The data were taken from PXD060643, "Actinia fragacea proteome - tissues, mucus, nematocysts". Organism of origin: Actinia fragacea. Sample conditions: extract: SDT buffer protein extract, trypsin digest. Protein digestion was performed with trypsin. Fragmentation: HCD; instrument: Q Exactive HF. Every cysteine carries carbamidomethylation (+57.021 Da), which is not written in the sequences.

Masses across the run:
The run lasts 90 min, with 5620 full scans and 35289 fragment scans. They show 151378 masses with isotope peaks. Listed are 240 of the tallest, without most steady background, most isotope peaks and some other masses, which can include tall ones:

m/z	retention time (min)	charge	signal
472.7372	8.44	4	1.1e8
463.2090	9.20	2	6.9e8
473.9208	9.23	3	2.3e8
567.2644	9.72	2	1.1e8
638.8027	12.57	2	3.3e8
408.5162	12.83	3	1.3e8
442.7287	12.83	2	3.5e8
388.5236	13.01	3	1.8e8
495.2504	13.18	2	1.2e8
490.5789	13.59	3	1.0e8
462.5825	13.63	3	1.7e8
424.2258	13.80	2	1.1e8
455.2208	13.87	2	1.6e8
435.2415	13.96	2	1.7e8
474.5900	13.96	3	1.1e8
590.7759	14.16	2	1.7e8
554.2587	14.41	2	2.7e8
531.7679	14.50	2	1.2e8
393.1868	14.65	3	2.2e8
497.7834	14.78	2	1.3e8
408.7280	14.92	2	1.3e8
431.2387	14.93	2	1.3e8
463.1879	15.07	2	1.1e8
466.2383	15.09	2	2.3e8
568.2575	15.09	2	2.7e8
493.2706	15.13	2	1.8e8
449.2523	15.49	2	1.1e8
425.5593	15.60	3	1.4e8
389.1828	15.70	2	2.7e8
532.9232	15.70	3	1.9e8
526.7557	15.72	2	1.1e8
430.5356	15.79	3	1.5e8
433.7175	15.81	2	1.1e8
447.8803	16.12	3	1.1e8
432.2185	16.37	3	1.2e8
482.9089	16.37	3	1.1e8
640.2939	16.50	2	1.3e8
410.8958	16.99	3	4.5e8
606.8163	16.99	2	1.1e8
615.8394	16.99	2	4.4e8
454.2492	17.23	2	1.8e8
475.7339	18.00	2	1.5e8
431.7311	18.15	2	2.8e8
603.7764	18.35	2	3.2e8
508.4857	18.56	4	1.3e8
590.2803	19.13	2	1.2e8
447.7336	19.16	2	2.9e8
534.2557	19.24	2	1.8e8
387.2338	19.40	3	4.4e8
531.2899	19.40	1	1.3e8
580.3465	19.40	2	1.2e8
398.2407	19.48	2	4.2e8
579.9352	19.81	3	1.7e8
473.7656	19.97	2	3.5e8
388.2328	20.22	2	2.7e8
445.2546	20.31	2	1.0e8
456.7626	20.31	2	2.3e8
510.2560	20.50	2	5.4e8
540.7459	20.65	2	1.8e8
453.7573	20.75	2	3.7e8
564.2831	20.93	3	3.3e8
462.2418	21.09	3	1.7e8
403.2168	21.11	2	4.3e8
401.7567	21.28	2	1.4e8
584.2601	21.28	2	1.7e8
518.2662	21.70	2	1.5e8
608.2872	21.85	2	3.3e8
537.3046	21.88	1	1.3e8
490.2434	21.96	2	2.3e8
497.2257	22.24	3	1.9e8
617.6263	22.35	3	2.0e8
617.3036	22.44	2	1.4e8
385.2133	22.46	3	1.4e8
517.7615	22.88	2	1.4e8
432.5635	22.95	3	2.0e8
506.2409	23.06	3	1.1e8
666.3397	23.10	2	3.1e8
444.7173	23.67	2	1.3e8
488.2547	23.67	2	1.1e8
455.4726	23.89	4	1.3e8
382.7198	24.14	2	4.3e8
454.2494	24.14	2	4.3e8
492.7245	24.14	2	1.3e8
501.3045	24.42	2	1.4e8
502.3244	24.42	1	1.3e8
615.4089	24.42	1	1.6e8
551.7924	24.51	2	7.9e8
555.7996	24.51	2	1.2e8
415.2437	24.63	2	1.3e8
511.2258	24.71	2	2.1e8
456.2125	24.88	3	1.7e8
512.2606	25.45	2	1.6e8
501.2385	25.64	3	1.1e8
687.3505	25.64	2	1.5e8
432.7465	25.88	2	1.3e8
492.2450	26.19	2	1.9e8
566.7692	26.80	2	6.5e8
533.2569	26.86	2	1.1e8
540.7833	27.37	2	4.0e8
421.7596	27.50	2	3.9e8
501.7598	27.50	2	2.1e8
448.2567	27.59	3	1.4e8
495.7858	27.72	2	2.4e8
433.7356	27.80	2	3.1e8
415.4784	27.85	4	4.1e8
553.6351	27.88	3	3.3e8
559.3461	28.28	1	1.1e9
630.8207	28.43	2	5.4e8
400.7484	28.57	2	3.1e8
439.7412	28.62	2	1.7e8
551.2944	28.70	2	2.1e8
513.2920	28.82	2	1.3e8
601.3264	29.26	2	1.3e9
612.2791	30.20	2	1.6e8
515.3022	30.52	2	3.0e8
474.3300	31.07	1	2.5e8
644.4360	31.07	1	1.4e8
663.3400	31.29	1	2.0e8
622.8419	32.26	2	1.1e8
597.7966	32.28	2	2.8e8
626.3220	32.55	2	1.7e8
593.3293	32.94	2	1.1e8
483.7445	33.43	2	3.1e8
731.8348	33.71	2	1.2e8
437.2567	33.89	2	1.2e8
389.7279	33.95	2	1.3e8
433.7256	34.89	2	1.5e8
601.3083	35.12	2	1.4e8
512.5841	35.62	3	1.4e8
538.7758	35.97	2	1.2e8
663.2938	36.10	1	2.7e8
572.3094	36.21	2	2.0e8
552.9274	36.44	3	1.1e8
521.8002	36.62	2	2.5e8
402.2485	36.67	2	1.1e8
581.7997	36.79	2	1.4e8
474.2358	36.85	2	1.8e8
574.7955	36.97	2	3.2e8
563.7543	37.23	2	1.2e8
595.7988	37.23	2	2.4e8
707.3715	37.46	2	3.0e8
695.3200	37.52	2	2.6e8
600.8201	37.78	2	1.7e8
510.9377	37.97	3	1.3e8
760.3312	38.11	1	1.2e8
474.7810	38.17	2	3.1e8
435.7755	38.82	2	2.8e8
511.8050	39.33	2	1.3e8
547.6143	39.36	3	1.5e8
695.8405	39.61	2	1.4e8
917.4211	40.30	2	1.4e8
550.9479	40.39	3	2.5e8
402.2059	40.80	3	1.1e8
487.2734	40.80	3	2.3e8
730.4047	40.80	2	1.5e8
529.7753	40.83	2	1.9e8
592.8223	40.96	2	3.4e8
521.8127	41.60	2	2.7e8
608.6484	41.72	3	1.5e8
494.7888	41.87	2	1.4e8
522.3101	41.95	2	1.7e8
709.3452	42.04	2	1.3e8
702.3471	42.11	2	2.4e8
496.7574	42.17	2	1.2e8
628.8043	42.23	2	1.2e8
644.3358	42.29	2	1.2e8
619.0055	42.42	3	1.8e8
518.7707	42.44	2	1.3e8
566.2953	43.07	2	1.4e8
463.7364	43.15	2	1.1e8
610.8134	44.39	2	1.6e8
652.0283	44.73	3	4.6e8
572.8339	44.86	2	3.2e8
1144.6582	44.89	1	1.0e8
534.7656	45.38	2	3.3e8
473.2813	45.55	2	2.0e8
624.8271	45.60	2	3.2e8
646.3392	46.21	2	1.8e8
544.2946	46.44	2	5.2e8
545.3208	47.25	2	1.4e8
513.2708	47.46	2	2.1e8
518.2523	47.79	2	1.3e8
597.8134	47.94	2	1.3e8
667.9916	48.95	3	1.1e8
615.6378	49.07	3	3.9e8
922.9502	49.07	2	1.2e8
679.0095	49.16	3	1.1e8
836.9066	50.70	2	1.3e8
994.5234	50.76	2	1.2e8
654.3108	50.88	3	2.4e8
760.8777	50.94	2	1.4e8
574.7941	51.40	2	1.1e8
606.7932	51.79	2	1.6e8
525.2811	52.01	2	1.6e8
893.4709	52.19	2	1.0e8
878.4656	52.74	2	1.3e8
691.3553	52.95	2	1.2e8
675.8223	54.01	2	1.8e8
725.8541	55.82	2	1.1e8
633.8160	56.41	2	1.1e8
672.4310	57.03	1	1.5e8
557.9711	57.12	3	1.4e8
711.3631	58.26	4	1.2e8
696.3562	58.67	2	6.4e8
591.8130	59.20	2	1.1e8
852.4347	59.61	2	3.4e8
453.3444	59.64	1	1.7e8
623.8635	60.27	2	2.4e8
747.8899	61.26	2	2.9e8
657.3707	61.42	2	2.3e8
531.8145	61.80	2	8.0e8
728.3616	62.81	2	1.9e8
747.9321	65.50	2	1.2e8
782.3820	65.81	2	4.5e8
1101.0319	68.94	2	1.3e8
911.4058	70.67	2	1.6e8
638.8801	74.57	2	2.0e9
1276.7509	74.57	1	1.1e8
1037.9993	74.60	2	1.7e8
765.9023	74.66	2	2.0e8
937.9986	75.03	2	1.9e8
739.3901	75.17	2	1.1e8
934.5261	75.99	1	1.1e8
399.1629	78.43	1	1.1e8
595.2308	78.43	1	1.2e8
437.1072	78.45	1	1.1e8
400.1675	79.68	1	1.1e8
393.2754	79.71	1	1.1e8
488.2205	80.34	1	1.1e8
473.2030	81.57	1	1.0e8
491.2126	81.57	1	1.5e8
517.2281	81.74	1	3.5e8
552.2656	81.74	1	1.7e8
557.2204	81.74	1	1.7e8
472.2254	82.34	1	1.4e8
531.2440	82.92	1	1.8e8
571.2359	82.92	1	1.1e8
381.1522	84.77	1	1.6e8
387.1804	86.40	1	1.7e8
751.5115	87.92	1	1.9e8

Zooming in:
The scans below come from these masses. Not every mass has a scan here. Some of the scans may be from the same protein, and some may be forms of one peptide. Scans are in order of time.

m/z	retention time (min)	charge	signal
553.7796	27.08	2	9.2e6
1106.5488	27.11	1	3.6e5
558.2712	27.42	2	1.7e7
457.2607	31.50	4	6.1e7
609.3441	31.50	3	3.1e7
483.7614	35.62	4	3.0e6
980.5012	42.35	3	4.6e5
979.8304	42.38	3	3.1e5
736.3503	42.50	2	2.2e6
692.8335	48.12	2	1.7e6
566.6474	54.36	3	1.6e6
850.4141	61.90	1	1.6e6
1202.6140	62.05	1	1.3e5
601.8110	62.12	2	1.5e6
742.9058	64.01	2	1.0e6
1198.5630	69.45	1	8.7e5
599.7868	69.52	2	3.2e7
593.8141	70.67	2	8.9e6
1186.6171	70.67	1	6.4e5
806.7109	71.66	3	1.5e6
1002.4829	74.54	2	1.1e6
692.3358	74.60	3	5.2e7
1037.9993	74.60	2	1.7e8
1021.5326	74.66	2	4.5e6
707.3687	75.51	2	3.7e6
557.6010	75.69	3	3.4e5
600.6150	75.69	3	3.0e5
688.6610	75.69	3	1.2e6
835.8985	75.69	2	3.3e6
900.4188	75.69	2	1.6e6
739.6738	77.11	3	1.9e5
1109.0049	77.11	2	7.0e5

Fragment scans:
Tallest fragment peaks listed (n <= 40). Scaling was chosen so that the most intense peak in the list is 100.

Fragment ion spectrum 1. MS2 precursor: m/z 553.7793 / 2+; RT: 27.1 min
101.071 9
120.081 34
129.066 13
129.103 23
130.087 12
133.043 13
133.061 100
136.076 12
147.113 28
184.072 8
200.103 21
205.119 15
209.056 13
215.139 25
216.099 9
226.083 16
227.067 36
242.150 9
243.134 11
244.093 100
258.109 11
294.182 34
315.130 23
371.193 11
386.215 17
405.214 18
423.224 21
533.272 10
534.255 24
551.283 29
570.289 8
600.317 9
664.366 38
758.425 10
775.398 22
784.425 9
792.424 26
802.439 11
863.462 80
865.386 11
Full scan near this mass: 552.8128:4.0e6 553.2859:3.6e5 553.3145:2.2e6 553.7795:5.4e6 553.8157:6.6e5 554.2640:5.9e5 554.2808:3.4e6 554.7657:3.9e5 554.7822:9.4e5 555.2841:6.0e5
Assignments: y(1)+ +K 147.113, y(2)+ +F 294.182, y(3)+ +E 423.224, y(4)+ +Q 551.283, y(5)+ +I 664.366, y(6)+ +Q 792.424, y(7)+ +A 863.462, b(2)+ +DQ 244.093, b(3)+ +A 315.130, y(1)-H2O+ 129.103, y(1)-NH3+ 130.087, y(3)-H2O+ 405.214, y(4)-H2O+ 533.272, y(4)-NH3+ 534.255, y(6)-NH3+ 775.398, b(2)-H2O+ 226.083, b(2)-NH3+ 227.067, a(2)+ 216.099, internal-QA 200.103, internal-QI 242.150, internal-QE 258.109, internal-IQE 371.193, imm. Q 101.071, imm. F 120.081
Rank 1: DQAQIQEFK
Confidence in the match: near certain
Source protein: Myosin regulatory light polypeptide 9-like (LOC116302469, A0A6P8ILE7, Actinia tenebrosa)

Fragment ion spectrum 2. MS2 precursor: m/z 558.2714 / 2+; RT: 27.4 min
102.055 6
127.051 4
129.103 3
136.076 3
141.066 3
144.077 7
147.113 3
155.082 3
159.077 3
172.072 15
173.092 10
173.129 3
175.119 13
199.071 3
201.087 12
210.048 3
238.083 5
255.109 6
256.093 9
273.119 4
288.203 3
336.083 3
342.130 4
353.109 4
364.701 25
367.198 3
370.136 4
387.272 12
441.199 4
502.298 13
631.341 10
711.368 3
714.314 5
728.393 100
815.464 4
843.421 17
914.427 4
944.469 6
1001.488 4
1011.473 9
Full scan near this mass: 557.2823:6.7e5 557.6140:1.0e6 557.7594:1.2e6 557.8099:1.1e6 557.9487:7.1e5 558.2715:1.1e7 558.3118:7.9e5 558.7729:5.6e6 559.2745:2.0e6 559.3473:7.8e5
Assignments: y(1)+ +R 175.119, y(2)+ +I 288.203, y(3)+ +V 387.272, y(4)+ +D 502.298, y(5)+ +E 631.341, y(6)+ +P 728.393, y(6)++ 364.701, y(7)+ +D 843.421, y(8)+ +T 944.469, y(9)+ +G 1001.488, b(2)+ +NG 172.072, b(3)+ +T 273.119, y(6)-NH3+ 711.368, b(3)-H2O+ 255.109, b(3)-NH3+ 256.093, b(4)-H2O+ 370.136, a(2)+ 144.077, internal-GT-H2O 141.066, internal-GT 159.077, internal-DPE 342.130, internal-PEDV 441.199, imm. E 102.055
Rank 1: NGTDPEDVIR
Confidence in the match: near certain
Source protein: Myosin regulatory light polypeptide 9-like (LOC116302469, A0A6P8ILE7, Actinia tenebrosa)

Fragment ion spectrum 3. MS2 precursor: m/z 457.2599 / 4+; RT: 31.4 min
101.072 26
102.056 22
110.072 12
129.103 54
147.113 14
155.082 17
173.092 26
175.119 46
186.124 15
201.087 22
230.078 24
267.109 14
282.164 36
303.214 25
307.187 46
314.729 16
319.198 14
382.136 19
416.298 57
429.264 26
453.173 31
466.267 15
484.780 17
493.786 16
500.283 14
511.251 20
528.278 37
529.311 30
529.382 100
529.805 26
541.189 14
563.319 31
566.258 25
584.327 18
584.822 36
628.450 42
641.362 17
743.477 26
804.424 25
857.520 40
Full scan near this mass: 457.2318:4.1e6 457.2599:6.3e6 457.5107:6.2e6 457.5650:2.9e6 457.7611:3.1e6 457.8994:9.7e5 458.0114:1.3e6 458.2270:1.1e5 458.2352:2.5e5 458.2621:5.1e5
Assignments: y(1)+ +R 175.119, y(2)+ +K 303.214, y(3)+ +L 416.298, y(4)+ +I 529.382, b(2)+ +KG 186.124, b(5)+ +NID 528.278, b(7)+ +YI 804.424, y(10)-NH3++ 641.362, b(5)-NH3+ 511.251, a(5)+ 500.283, imm. Q 101.072
Rank 1: KGNIDYITYTQILKR
Confidence in the match: near certain
Source protein: Myosin regulatory light polypeptide 9-like (LOC116302469, A0A6P8ILE7, Actinia tenebrosa)

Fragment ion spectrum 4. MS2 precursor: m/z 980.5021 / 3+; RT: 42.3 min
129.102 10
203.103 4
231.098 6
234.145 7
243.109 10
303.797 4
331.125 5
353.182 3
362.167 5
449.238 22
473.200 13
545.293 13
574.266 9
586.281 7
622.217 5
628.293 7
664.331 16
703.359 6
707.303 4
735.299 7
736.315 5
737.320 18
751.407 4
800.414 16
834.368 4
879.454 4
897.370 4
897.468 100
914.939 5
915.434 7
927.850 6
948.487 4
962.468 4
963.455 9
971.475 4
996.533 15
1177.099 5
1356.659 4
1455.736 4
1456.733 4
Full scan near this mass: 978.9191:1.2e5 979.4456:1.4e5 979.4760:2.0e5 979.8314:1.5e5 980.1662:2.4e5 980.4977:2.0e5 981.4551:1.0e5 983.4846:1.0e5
Assignments: y(2)+ +SK 234.145, y(5)+ +PVD 545.293, y(7)+ +SA 703.359, y(8)+ +P 800.414, y(9)+ +P 897.468, y(9)++ 449.238, y(10)+ +V 996.533, b(2)+ +TE 231.098, b(4)+ +NQ 473.200, b(5)+ +I 586.281, b(17)++ 914.939, b(18)++ +I 971.475, y(1)-H2O+ 129.102, y(9)-H2O+ 879.454, b(18)-H2O++ 962.468, a(2)+ 203.103, internal-NQ 243.109, internal-SNE 331.125, internal-PPSA 353.182, internal-PSISNE 628.293, b(17)++ isotope 915.434
Rank 1: TENQINSNTAKPSISNEIVPPSAPVDSK isolated at M+2
Confidence in the match: very likely
Source protein: Eukaryotic translation initiation factor 4 gamma 2 (LOC116289948, A0A6P8HAW6, Actinia tenebrosa)

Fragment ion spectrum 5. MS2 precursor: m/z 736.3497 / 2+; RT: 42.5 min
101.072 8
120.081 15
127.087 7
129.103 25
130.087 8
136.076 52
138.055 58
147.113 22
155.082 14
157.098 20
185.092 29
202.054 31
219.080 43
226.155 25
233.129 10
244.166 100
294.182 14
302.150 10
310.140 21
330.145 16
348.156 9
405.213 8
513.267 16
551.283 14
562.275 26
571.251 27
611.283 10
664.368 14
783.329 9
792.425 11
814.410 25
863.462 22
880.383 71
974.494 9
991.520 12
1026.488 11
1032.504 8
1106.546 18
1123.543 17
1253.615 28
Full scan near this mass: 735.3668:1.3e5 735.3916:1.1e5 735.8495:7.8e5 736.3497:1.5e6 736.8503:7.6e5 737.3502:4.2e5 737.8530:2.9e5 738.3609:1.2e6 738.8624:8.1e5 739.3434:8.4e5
Against scan 1, this peptide measures about 365.14 Da heavier. The peaks in common include scan 1's y(1)+, y(2)+, y(4)+, y(5)+, y(6)+ and y(7)+.
Assignments: y(1)+ +K 147.113, y(2)+ +F 294.182, y(4)+ +QE 551.283, y(5)+ +I 664.368, y(6)+ +Q 792.425, y(7)+ +A 863.462, y(8)+ +Q 991.520, y(9)+ +D 1106.546, y(10)+ +F 1253.615, b(2)+ +AM[Oxidation] 219.080, y(1)-H2O+ 129.103, y(1)-NH3+ 130.087, y(3)-H2O+ 405.213, y(8)-NH3+ 974.494, b(2)-CH4SO+ 155.082, b(3)-CH4SO+ 302.150, imm. Q 101.072, imm. F 120.081
Rank 1: AM[Oxidation]FDQAQIQEFK
Confidence in the match: near certain
Source protein: Myosin regulatory light polypeptide 9-like (LOC116302469, A0A6P8ILE7, Actinia tenebrosa)

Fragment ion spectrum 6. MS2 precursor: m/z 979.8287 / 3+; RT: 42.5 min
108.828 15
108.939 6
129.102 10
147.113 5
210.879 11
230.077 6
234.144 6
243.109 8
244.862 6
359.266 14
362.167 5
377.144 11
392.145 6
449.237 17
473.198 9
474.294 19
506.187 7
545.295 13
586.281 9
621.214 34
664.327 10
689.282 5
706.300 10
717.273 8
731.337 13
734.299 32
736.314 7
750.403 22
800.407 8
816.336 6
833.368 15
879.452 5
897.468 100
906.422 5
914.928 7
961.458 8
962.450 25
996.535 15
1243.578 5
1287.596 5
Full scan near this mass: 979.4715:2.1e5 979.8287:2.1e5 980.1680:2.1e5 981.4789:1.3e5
Assignments: y(1)+ +K 147.113, y(2)+ +S 234.144, y(5)+ +PVD 545.295, y(8)+ +PSA 800.407, y(9)+ +P 897.468, y(9)++ 449.237, y(10)+ +V 996.535, b(4)+ 473.198, b(5)+ +I 586.281, b(17)++ 914.928, y(1)-H2O+ 129.102, y(9)-H2O+ 879.452, b(17)-NH3++ 906.422
Rank 1: TENQINSNTAKPSISNEIVPPSAPVDSK
Confidence in the match: very likely
Source protein: Eukaryotic translation initiation factor 4 gamma 2 (LOC116289948, A0A6P8HAW6, Actinia tenebrosa)

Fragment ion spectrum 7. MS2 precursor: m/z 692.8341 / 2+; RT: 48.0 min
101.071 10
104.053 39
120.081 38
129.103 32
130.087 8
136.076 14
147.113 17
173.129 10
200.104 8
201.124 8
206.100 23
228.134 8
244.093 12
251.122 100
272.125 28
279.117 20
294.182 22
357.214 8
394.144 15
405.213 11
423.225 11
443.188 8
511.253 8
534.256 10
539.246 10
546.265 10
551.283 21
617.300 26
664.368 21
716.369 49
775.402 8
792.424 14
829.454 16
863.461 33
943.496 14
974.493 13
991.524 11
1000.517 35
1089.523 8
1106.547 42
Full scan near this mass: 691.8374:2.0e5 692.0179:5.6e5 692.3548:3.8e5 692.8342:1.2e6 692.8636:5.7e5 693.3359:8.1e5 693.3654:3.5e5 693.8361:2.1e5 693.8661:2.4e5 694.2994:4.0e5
Relative to scan 1, the neutral mass is about 278.11 Da heavier. Recurring here: scan 1's y(1)+, y(2)+, y(3)+, y(4)+, y(5)+, y(6)+ and y(7)+.
Assignments: y(1)+ +K 147.113, y(2)+ +F 294.182, y(3)+ +E 423.225, y(4)+ +Q 551.283, y(5)+ +I 664.368, y(6)+ +Q 792.424, y(7)+ +A 863.461, y(8)+ +Q 991.524, y(9)+ +D 1106.547, b(2)+ +MF 279.117, b(3)+ +D 394.144, y(1)-H2O+ 129.103, y(1)-NH3+ 130.087, y(3)-H2O+ 405.213, y(4)-NH3+ 534.256, y(6)-NH3+ 775.402, y(8)-NH3+ 974.493, y(9)-NH3+ 1089.523, a(2)+ 251.122, internal-QA 200.104, internal-DQ 244.093, internal-DQAQ 443.188, imm. Q 101.071, imm. M 104.053, imm. F 120.081
Rank 1: MFDQAQIQEFK
Confidence in the match: near certain
Source protein: Myosin regulatory light polypeptide 9-like (LOC116302469, A0A6P8ILE7, Actinia tenebrosa)

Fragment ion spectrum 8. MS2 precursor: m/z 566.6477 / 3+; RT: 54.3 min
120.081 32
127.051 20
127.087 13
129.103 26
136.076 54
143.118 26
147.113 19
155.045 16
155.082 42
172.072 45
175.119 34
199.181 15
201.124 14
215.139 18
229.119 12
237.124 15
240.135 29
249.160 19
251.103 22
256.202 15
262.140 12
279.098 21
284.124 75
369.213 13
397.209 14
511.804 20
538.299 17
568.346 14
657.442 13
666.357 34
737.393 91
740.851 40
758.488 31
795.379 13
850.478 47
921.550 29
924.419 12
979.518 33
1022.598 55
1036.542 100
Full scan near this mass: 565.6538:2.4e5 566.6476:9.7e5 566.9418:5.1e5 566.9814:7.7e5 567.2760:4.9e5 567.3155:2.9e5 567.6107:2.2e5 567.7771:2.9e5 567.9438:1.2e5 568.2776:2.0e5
Assignments: y(1)+ +R 175.119, y(5)+ 657.442, y(6)+ +T 758.488, y(7)+ +Y 921.550, y(8)+ +T 1022.598, y(8)++ 511.804, y(9)++ +I 568.346, b(2)+ +GN 172.072, b(2)-NH3+ 155.045, imm. Y 136.076
Rank 1: GNIDYITYTQILKR
Confidence in the match: near certain
Source protein: Myosin regulatory light polypeptide 9-like (LOC116302469, A0A6P8ILE7, Actinia tenebrosa)

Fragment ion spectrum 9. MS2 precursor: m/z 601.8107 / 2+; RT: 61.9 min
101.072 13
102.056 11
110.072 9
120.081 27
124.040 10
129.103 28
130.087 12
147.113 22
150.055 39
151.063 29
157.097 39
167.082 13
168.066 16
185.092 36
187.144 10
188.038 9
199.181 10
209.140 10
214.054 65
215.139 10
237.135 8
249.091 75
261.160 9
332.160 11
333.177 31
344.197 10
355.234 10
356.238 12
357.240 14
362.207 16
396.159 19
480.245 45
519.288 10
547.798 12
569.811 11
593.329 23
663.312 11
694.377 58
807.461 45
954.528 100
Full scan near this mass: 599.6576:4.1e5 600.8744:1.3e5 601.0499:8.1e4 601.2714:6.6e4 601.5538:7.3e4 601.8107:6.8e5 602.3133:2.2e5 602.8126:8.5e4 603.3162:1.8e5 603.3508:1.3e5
Assignments: y(1)+ +K 147.113, y(3)+ +GE 333.177, y(4)+ +F 480.245, y(5)+ +L 593.329, y(6)+ +T 694.377, y(7)+ +L 807.461, y(8)+ +F 954.528, b(2)+ +TM[Oxidation] 249.091, b(3)+ +F 396.159, y(1)-H2O+ 129.103, y(1)-NH3+ 130.087, b(2)-CH4SO+ 185.092, b(3)-CH4SO+ 332.160, p-CH4SO++ 569.811, internal-LT-CO 187.144, internal-LT 215.139, internal-FL 261.160, internal-FLT-H2O 344.197, internal-FLT 362.207, imm. E 102.056, imm. F 120.081
Rank 1: TM[Oxidation]FLTLFGEK
Confidence in the match: near certain
Source protein: Myosin regulatory light polypeptide 9-like (LOC116302469, A0A6P8ILE7, Actinia tenebrosa)

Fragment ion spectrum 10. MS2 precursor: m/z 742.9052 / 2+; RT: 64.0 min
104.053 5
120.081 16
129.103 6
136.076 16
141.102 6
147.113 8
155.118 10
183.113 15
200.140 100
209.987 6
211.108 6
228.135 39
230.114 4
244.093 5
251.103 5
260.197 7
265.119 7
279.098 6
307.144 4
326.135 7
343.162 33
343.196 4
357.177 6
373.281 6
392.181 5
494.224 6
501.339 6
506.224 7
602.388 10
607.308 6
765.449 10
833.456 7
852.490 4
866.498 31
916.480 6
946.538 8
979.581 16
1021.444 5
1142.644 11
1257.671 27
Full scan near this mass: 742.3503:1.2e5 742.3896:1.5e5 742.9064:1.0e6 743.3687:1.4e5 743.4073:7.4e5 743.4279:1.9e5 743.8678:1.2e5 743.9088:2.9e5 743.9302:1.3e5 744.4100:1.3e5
Assignments: y(1)+ +K 147.113, y(2)+ +L 260.197, y(3)+ +I 373.281, y(4)+ +Q 501.339, y(5)+ +T 602.388, y(6)+ +Y 765.449, y(7)+ +T 866.498, y(8)+ +I 979.581, y(9)+ +Y 1142.644, y(10)+ +D 1257.671, b(2)+ +NI 228.135, b(3)+ +D 343.162, b(4)+ +Y 506.224, y(1)-H2O+ 129.103, b(2)-NH3+ 211.108, b(3)-NH3+ 326.135, a(2)+ 200.140, internal-TQ 230.114, internal-DY-CO 251.103, internal-TY 265.119, internal-DY 279.098, internal-TQI 343.196, internal-IDY 392.181, internal-TYTQ 494.224, imm. Y 136.076
Rank 1: NIDYITYTQILK
Confidence in the match: near certain
Source protein: Myosin regulatory light polypeptide 9-like (LOC116302469, A0A6P8ILE7, Actinia tenebrosa)

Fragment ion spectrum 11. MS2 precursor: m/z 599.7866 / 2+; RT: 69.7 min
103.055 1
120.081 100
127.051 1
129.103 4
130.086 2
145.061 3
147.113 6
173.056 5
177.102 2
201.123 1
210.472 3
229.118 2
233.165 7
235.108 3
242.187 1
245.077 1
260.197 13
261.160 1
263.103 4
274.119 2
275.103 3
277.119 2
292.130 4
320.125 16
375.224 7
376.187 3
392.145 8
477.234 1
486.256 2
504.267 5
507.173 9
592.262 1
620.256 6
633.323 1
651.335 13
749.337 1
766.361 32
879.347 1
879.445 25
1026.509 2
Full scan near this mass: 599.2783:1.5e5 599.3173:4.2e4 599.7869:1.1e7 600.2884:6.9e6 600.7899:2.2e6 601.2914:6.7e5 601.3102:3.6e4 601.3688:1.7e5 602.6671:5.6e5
Assignments: y(1)+ +K 147.113, y(2)+ +L 260.197, y(3)+ +D 375.224, y(4)+ +E 504.267, y(5)+ +F 651.335, y(6)+ +D 766.361, y(7)+ +I 879.445, y(8)+ +F 1026.509, b(2)+ +DG 173.056, b(3)+ +F 320.125, y(1)-H2O+ 129.103, y(1)-NH3+ 130.086, y(2)-H2O+ 242.187, y(4)-H2O+ 486.256, y(5)-H2O+ 633.323, y(6)-NH3+ 749.337, a(2)+ 145.061, a(3)+ 292.130, internal-ID-CO 201.123, internal-ID 229.118, internal-FI-CO 233.165, internal-DF-CO 235.108, internal-ED 245.077, internal-FI 261.160, internal-DF 263.103, internal-FE 277.119, internal-FID 376.187, internal-DFE 392.145, internal-DFED 507.173, imm. F 120.081
Rank 1: DGFIDFEDLK
Confidence in the match: near certain
Source protein: Myosin regulatory light polypeptide 9-like (LOC116302469, A0A6P8ILE7, Actinia tenebrosa)

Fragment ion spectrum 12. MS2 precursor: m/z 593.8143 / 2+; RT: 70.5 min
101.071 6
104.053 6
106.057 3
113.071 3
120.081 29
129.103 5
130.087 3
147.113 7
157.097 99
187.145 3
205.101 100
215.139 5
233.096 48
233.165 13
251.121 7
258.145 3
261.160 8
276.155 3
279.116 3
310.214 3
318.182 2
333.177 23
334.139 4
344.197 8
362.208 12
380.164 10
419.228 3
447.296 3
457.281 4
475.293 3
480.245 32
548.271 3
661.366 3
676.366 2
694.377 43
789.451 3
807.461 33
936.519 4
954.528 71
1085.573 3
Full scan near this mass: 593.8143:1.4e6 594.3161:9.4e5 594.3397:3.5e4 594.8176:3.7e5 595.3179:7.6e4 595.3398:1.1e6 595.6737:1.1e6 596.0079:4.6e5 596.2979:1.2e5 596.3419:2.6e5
Relative to scan 9, this peptide measures about 15.99 Da lighter. Shared peaks include that scan's y(1)+, y(3)+, y(4)+, y(6)+, y(7)+ and y(8)+. Moved by the same mass: that scan's b(2)+ to 233.096, b(3)+ to 380.164.
Assignments: y(1)+ +K 147.113, y(2)+ +E 276.155, y(3)+ +G 333.177, y(4)+ +F 480.245, y(6)+ +TL 694.377, y(7)+ +L 807.461, y(8)+ +F 954.528, y(9)+ +M 1085.573, b(2)+ +TM 233.096, b(3)+ +F 380.164, y(1)-H2O+ 129.103, y(1)-NH3+ 130.087, y(2)-H2O+ 258.145, y(6)-H2O+ 676.366, y(7)-H2O+ 789.451, y(8)-H2O+ 936.519, a(2)+ 205.101, internal-LT-CO 187.145, internal-LT 215.139, internal-FL-CO 233.165, internal-MF-CO 251.121, internal-FL 261.160, internal-MF 279.116, internal-LFG 318.182, internal-FGE 334.139, internal-FLT-H2O 344.197, internal-FLT 362.208, internal-TLFG 419.228, internal-FLTL 475.293, imm. M 104.053, imm. F 120.081
Rank 1: TMFLTLFGEK
Confidence in the match: near certain
Source protein: Myosin regulatory light polypeptide 9-like (LOC116302469, A0A6P8ILE7, Actinia tenebrosa)

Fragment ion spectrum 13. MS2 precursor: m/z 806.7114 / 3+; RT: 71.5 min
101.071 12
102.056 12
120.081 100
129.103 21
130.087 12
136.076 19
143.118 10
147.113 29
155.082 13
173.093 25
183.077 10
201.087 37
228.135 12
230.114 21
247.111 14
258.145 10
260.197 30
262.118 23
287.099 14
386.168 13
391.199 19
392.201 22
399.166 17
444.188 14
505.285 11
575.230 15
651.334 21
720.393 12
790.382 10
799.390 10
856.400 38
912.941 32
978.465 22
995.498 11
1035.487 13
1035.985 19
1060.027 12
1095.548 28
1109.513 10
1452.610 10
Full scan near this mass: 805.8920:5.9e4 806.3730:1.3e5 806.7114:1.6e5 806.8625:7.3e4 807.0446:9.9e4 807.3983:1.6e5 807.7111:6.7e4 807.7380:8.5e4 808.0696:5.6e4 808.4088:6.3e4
Assignments: y(1)+ +K 147.113, y(2)+ +L 260.197, y(5)+ +FED 651.334, y(14)++ 856.400, y(15)++ +I 912.941, y(16)++ +M 978.465, y(17)++ +N 1035.487, b(2)+ +EA 201.087, y(1)-H2O+ 129.103, y(1)-NH3+ 130.087, y(13)-NH3++ 790.382, b(2)-H2O+ 183.077, b(4)-H2O+ 444.188, b(5)-H2O+ 575.230, a(1)+ 102.056, a(2)+ 173.093, internal-FN 262.118, imm. Q 101.071, imm. F 120.081, y(17)++ isotope 1035.985
Rank 1: EAFNMIDQNRDGFIDFEDLK isolated at M+1
Confidence in the match: very likely
Source protein: Myosin regulatory light polypeptide 9-like (LOC116302469, A0A6P8ILE7, Actinia tenebrosa)

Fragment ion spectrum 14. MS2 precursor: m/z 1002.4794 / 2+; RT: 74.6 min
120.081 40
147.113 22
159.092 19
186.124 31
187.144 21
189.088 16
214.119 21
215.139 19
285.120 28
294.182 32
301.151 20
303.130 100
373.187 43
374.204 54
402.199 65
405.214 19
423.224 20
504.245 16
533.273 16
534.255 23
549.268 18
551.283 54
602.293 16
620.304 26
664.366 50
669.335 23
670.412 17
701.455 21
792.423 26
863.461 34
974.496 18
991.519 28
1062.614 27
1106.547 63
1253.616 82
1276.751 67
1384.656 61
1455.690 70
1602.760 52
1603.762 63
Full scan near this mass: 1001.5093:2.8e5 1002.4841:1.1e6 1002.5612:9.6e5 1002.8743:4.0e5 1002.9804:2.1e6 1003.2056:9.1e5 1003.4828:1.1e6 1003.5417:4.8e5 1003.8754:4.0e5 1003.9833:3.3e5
Relative to scan 7, this peptide measures about 619.29 Da heavier. Recurring here: that scan's y(2)+, y(3)+, y(4)+, y(5)+, y(6)+, y(7)+, y(8)+ and y(9)+.
Assignments: y(1)+ +K 147.113, y(2)+ +F 294.182, y(3)+ +E 423.224, y(4)+ +Q 551.283, y(5)+ +I 664.366, y(6)+ +Q 792.423, y(7)+ +A 863.461, y(8)+ +Q 991.519, y(9)+ +D 1106.547, y(10)+ +F 1253.616, y(11)+ +M 1384.656, y(12)+ +A 1455.690, y(13)+ +F 1602.760, b(2)+ +TS 189.088, b(3)+ +N 303.130, b(4)+ +V 402.199, b(5)+ +F 549.268, b(6)+ +A 620.304, y(3)-H2O+ 405.214, y(4)-H2O+ 533.273, y(4)-NH3+ 534.255, y(8)-NH3+ 974.496, b(3)-H2O+ 285.120, b(6)-H2O+ 602.293, a(4)+ 374.204, internal-NV-CO 186.124, internal-NV 214.119, internal-SNV 301.151, imm. F 120.081, y(13)+ isotope 1603.762
Rank 1: TSNVFAMFDQAQIQEFK
Confidence in the match: near certain
Source protein: Myosin regulatory light polypeptide 9-like (LOC116302469, A0A6P8ILE7, Actinia tenebrosa)

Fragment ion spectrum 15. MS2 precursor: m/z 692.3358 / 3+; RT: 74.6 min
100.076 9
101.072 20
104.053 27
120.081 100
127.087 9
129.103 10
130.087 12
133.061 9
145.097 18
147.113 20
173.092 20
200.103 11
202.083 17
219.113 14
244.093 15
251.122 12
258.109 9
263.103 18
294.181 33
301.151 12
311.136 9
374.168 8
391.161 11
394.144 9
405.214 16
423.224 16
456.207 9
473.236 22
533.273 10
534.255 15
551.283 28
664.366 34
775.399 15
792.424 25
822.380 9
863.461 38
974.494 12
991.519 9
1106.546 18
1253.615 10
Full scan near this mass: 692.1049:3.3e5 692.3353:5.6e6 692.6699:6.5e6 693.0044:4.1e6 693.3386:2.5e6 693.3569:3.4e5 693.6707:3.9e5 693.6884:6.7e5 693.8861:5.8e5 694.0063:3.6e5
Relative to scan 14, the neutral mass is about 71.04 Da heavier. The peaks in common include that scan's y(3)+, y(4)+, y(5)+, y(6)+, y(7)+, y(8)+, y(9)+ and y(10)+. Shifted by that mass: scan 14's b(3)+ to 374.168 (b(4)+ here), b(4)+ to 473.236 (b(5)+ here).
Assignments: y(1)+ +K 147.113, y(2)+ +F 294.181, y(3)+ +E 423.224, y(4)+ +Q 551.283, y(5)+ +I 664.366, y(6)+ +Q 792.424, y(7)+ +A 863.461, y(8)+ +Q 991.519, y(9)+ +D 1106.546, y(10)+ +F 1253.615, b(2)+ +AT 173.092, b(4)+ +SN 374.168, b(5)+ +V 473.236, b(8)+ +FAM 822.380, y(1)-H2O+ 129.103, y(1)-NH3+ 130.087, y(3)-H2O+ 405.214, y(4)-H2O+ 533.273, y(4)-NH3+ 534.255, y(6)-NH3+ 775.399, y(8)-NH3+ 974.494, b(5)-NH3+ 456.207, a(2)+ 145.097, internal-QA 200.103, internal-SN 202.083, internal-FA 219.113, internal-DQ 244.093, internal-QE 258.109, internal-FD 263.103, internal-SNV 301.151, internal-FDQ 391.161, internal-MFD 394.144, imm. Q 101.072, imm. M 104.053, imm. F 120.081
Rank 1: ATSNVFAMFDQAQIQEFK
Confidence in the match: near certain
Source protein: Myosin regulatory light polypeptide 9-like (LOC116302469, A0A6P8ILE7, Actinia tenebrosa)

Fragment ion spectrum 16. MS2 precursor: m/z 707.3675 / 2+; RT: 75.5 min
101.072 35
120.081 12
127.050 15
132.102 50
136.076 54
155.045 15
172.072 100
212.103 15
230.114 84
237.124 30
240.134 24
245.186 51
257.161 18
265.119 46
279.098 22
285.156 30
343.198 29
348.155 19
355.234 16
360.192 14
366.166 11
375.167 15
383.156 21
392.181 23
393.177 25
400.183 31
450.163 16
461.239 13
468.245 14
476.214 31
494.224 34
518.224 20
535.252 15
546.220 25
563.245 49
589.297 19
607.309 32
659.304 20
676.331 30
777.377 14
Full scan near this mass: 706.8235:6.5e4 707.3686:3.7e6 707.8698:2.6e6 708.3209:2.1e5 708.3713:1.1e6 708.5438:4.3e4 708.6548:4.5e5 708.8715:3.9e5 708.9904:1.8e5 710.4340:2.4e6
Assignments: y(1)+ +L 132.102, y(2)+ +I 245.186, b(2)+ +GN 172.072, b(3)+ +I 285.156, b(4)+ +D 400.183, b(5)+ +Y 563.245, b(6)+ +I 676.331, b(7)+ +T 777.377, y(3)-H2O+ 355.234, b(2)-NH3+ 155.045, b(4)-NH3+ 383.156, b(5)-NH3+ 546.220, b(6)-NH3+ 659.304, a(3)+ 257.161, a(5)+ 535.252, internal-TQ-H2O 212.103, internal-TQ 230.114, internal-TY-CO 237.124, internal-TY 265.119, internal-DY 279.098, internal-TQI 343.198, internal-TYT-H2O 348.155, internal-TYT 366.166, internal-YTQ-H2O 375.167, internal-IDY 392.181, internal-YTQ 393.177, internal-TYTQ 494.224, imm. Q 101.072, imm. Y 136.076
Rank 1: GNIDYITYTQIL
Confidence in the match: near certain
Source protein: Myosin regulatory light polypeptide 9-like (LOC116302469, A0A6P8ILE7, Actinia tenebrosa)

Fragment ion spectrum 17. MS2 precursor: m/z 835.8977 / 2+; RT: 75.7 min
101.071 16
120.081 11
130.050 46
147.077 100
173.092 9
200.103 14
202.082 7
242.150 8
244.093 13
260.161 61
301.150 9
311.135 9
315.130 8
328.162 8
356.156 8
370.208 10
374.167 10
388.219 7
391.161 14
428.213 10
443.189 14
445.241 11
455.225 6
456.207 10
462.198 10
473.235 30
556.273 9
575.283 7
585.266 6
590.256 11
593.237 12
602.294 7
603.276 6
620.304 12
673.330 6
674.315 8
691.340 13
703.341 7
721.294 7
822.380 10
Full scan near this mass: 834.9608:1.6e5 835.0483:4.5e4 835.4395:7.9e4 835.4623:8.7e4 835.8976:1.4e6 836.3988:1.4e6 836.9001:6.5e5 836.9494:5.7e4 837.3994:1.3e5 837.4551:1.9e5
Against scan 15, the neutral mass is about 404.20 Da lighter. Shared peaks include that scan's b(2)+, b(4)+, b(5)+ and b(8)+. Moved by the same mass: scan 15's y(4)+ to 147.077 (y(1)+ here), y(5)+ to 260.161 (y(2)+ here), y(6)+ to 388.219 (y(3)+ here).
Assignments: y(1)+ +Q 147.077, y(2)+ +I 260.161, y(3)+ +Q 388.219, b(2)+ +AT 173.092, b(4)+ +SN 374.167, b(5)+ +V 473.235, b(6)+ +F 620.304, b(7)+ +A 691.340, b(8)+ +M 822.380, y(1)-NH3+ 130.050, y(2)-H2O+ 242.150, y(3)-H2O+ 370.208, b(4)-H2O+ 356.156, b(5)-H2O+ 455.225, b(5)-NH3+ 456.207, b(6)-H2O+ 602.294, b(6)-NH3+ 603.276, b(7)-H2O+ 673.330, b(7)-NH3+ 674.315, a(5)+ 445.241, internal-QA 200.103, internal-SN 202.082, internal-DQ 244.093, internal-SNV 301.150, internal-DQA 315.130, internal-QAQ 328.162, internal-FDQ 391.161, internal-DQAQ 443.189, internal-FDQA 462.198, imm. Q 101.071, imm. F 120.081
Rank 1: ATSNVFAMFDQAQIQ
Confidence in the match: near certain
Source protein: Myosin regulatory light polypeptide 9-like (LOC116302469, A0A6P8ILE7, Actinia tenebrosa)

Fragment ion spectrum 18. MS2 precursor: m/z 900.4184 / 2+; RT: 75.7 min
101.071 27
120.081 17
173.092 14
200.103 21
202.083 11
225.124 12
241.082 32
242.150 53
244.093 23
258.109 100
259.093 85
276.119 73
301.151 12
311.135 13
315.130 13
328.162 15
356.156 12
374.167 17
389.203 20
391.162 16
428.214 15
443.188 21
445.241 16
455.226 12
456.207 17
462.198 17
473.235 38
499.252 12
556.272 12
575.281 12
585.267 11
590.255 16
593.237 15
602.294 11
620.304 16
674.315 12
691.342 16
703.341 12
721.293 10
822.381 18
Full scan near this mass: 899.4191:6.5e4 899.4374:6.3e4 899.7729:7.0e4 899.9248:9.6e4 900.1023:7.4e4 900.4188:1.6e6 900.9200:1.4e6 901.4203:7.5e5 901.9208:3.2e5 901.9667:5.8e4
Against scan 17, the neutral mass is about 129.04 Da heavier. The two peak together, so the shorter may have broken off the longer in the ion source. Recurring here: that scan's b(2)+, b(4)+, b(5)+, b(6)+, b(7)+ and b(8)+. Moved by the same mass: scan 17's y(1)+ to 276.119 (y(2)+ here), y(2)+ to 389.203 (y(3)+ here).
Assignments: y(2)+ +QE 276.119, y(3)+ +I 389.203, b(2)+ +AT 173.092, b(4)+ +SN 374.167, b(5)+ +V 473.235, b(6)+ +F 620.304, b(7)+ +A 691.342, b(8)+ +M 822.381, y(2)-H2O+ 258.109, y(2)-NH3+ 259.093, y(4)-H2O+ 499.252, b(4)-H2O+ 356.156, b(5)-H2O+ 455.226, b(5)-NH3+ 456.207, b(6)-H2O+ 602.294, b(7)-NH3+ 674.315, a(5)+ 445.241, internal-QA 200.103, internal-SN 202.083, internal-QI 242.150, internal-DQ 244.093, internal-SNV 301.151, internal-DQA 315.130, internal-QAQ 328.162, internal-FDQ 391.162, internal-DQAQ 443.188, internal-FDQA 462.198, imm. Q 101.071, imm. F 120.081
Rank 1: ATSNVFAMFDQAQIQE
Confidence in the match: near certain
Source protein: Myosin regulatory light polypeptide 9-like (LOC116302469, A0A6P8ILE7, Actinia tenebrosa)

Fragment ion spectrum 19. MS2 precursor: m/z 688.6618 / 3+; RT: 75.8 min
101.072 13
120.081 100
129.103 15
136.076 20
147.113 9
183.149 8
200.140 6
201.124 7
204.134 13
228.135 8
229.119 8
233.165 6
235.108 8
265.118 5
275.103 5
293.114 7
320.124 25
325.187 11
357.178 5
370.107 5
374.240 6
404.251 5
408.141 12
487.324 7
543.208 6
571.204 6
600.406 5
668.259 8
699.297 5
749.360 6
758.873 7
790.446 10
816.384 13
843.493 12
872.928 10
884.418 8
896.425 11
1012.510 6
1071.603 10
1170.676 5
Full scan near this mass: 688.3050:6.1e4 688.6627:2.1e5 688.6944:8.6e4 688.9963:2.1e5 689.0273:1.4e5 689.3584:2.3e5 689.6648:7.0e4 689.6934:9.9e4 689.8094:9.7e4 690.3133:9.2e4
Assignments: y(1)+ +K 147.113, y(2)+ +G 204.134, y(4)+ +SL 404.251, y(8)+ 884.418, y(9)+ +K 1012.510, y(13)++ 758.873, y(14)++ +D 816.384, y(15)++ +I 872.928, b(3)+ +DGF 320.124, y(1)-H2O+ 129.103, internal-SL 201.124, internal-ID 229.119, internal-YA 235.108, imm. F 120.081, imm. Y 136.076
Rank 1: DGFIDFEDLKDMYASLGK
Confidence in the match: very likely
Source protein: Myosin regulatory light polypeptide 9-like (LOC116302469, A0A6P8ILE7, Actinia tenebrosa)

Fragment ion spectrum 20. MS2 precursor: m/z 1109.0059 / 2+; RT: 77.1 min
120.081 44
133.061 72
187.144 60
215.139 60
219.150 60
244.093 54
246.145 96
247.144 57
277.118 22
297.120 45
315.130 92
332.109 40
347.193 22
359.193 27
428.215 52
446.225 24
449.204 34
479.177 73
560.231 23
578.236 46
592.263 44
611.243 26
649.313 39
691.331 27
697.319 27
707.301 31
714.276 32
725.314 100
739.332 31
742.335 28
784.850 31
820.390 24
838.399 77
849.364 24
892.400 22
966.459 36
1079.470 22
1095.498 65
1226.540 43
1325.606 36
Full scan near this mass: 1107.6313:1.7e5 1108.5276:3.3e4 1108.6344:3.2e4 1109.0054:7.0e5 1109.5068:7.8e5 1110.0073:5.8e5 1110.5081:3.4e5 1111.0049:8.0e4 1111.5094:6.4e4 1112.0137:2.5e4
Assignments: y(1)+ +N 133.061, y(2)+ +I 246.145, y(3)+ +T 347.193, y(7)+ 649.313, y(9)+ +NE 892.400, b(2)+ +FV 247.144, b(4)+ +SD 449.204, b(6)+ +EF 725.314, b(7)+ +I 838.399, b(8)+ +Q 966.459, b(9)+ +E 1095.498, b(10)+ +M 1226.540, b(11)+ +V 1325.606, b(5)-H2O+ 560.231, b(6)-H2O+ 707.301, b(7)-H2O+ 820.390, a(2)+ 219.150, a(6)+ 697.319, internal-TI-CO 187.144, internal-TI 215.139, internal-NE 244.093, internal-EF 277.118, internal-NEA-H2O 297.120, internal-NEA 315.130, internal-SDE 332.109, internal-GSTI 359.193, internal-SDEF 479.177, imm. F 120.081
Rank 1: FVSDEFIQEMVNEASGSTIN
Confidence in the match: near certain
Source protein: Myosin regulatory light polypeptide 9-like (LOC116302469, A0A6P8ILE7, Actinia tenebrosa)

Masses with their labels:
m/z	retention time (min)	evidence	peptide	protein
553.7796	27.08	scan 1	DQAQIQEFK	Myosin regulatory light polypeptide 9-like (A0A6P8ILE7)
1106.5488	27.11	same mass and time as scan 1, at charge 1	DQAQIQEFK	Myosin regulatory light polypeptide 9-like (A0A6P8ILE7)
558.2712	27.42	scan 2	NGTDPEDVIR	Myosin regulatory light polypeptide 9-like (A0A6P8ILE7)
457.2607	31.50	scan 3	KGNIDYITYTQILKR	Myosin regulatory light polypeptide 9-like (A0A6P8ILE7)
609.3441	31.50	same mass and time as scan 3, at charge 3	KGNIDYITYTQILKR	Myosin regulatory light polypeptide 9-like (A0A6P8ILE7)
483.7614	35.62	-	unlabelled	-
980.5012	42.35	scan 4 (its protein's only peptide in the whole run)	TENQINSNTAKPSISNEIVPPSAPVDSK isolated at M+2	Eukaryotic translation initiation factor 4 gamma 2 (A0A6P8HAW6) (rests on one peptide)
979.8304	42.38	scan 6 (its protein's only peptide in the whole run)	TENQINSNTAKPSISNEIVPPSAPVDSK	Eukaryotic translation initiation factor 4 gamma 2 (A0A6P8HAW6) (rests on one peptide)
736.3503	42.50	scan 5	AM[Oxidation]FDQAQIQEFK	Myosin regulatory light polypeptide 9-like (A0A6P8ILE7)
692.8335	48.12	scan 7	MFDQAQIQEFK	Myosin regulatory light polypeptide 9-like (A0A6P8ILE7)
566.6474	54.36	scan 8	GNIDYITYTQILKR	Myosin regulatory light polypeptide 9-like (A0A6P8ILE7)
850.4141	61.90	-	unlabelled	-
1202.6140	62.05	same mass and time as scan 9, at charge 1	TM[Oxidation]FLTLFGEK	Myosin regulatory light polypeptide 9-like (A0A6P8ILE7)
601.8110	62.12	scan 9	TM[Oxidation]FLTLFGEK	Myosin regulatory light polypeptide 9-like (A0A6P8ILE7)
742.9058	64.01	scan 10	NIDYITYTQILK	Myosin regulatory light polypeptide 9-like (A0A6P8ILE7)
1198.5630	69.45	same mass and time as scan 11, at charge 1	DGFIDFEDLK	Myosin regulatory light polypeptide 9-like (A0A6P8ILE7)
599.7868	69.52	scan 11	DGFIDFEDLK	Myosin regulatory light polypeptide 9-like (A0A6P8ILE7)
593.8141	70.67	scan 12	TMFLTLFGEK	Myosin regulatory light polypeptide 9-like (A0A6P8ILE7)
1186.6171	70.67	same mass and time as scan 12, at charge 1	TMFLTLFGEK	Myosin regulatory light polypeptide 9-like (A0A6P8ILE7)
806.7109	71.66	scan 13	EAFNMIDQNRDGFIDFEDLK isolated at M+1	Myosin regulatory light polypeptide 9-like (A0A6P8ILE7)
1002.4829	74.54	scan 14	TSNVFAMFDQAQIQEFK	Myosin regulatory light polypeptide 9-like (A0A6P8ILE7)
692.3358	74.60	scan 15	ATSNVFAMFDQAQIQEFK	Myosin regulatory light polypeptide 9-like (A0A6P8ILE7)
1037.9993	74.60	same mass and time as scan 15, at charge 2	ATSNVFAMFDQAQIQEFK	Myosin regulatory light polypeptide 9-like (A0A6P8ILE7)
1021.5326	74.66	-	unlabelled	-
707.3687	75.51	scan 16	GNIDYITYTQIL	Myosin regulatory light polypeptide 9-like (A0A6P8ILE7)
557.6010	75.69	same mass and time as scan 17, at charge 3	ATSNVFAMFDQAQIQ	Myosin regulatory light polypeptide 9-like (A0A6P8ILE7)
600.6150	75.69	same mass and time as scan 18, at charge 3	ATSNVFAMFDQAQIQE	Myosin regulatory light polypeptide 9-like (A0A6P8ILE7)
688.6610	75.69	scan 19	DGFIDFEDLKDMYASLGK	Myosin regulatory light polypeptide 9-like (A0A6P8ILE7)
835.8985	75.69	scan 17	ATSNVFAMFDQAQIQ	Myosin regulatory light polypeptide 9-like (A0A6P8ILE7)
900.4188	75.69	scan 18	ATSNVFAMFDQAQIQE	Myosin regulatory light polypeptide 9-like (A0A6P8ILE7)
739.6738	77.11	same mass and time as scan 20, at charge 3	FVSDEFIQEMVNEASGSTIN	Myosin regulatory light polypeptide 9-like (A0A6P8ILE7)
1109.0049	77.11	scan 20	FVSDEFIQEMVNEASGSTIN	Myosin regulatory light polypeptide 9-like (A0A6P8ILE7)

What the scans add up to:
- Scans 1, 2, 3, 5, 7, 8, 9, 10, 11, 12, 13, 14, 15, 16, 17, 18, 19 and 20: 17 peptides of Myosin regulatory light polypeptide 9-like (LOC116302469, A0A6P8ILE7, Actinia tenebrosa). These scans cover residues 17-82, 84-93, 95-104 and 151-165 of its 177 residues.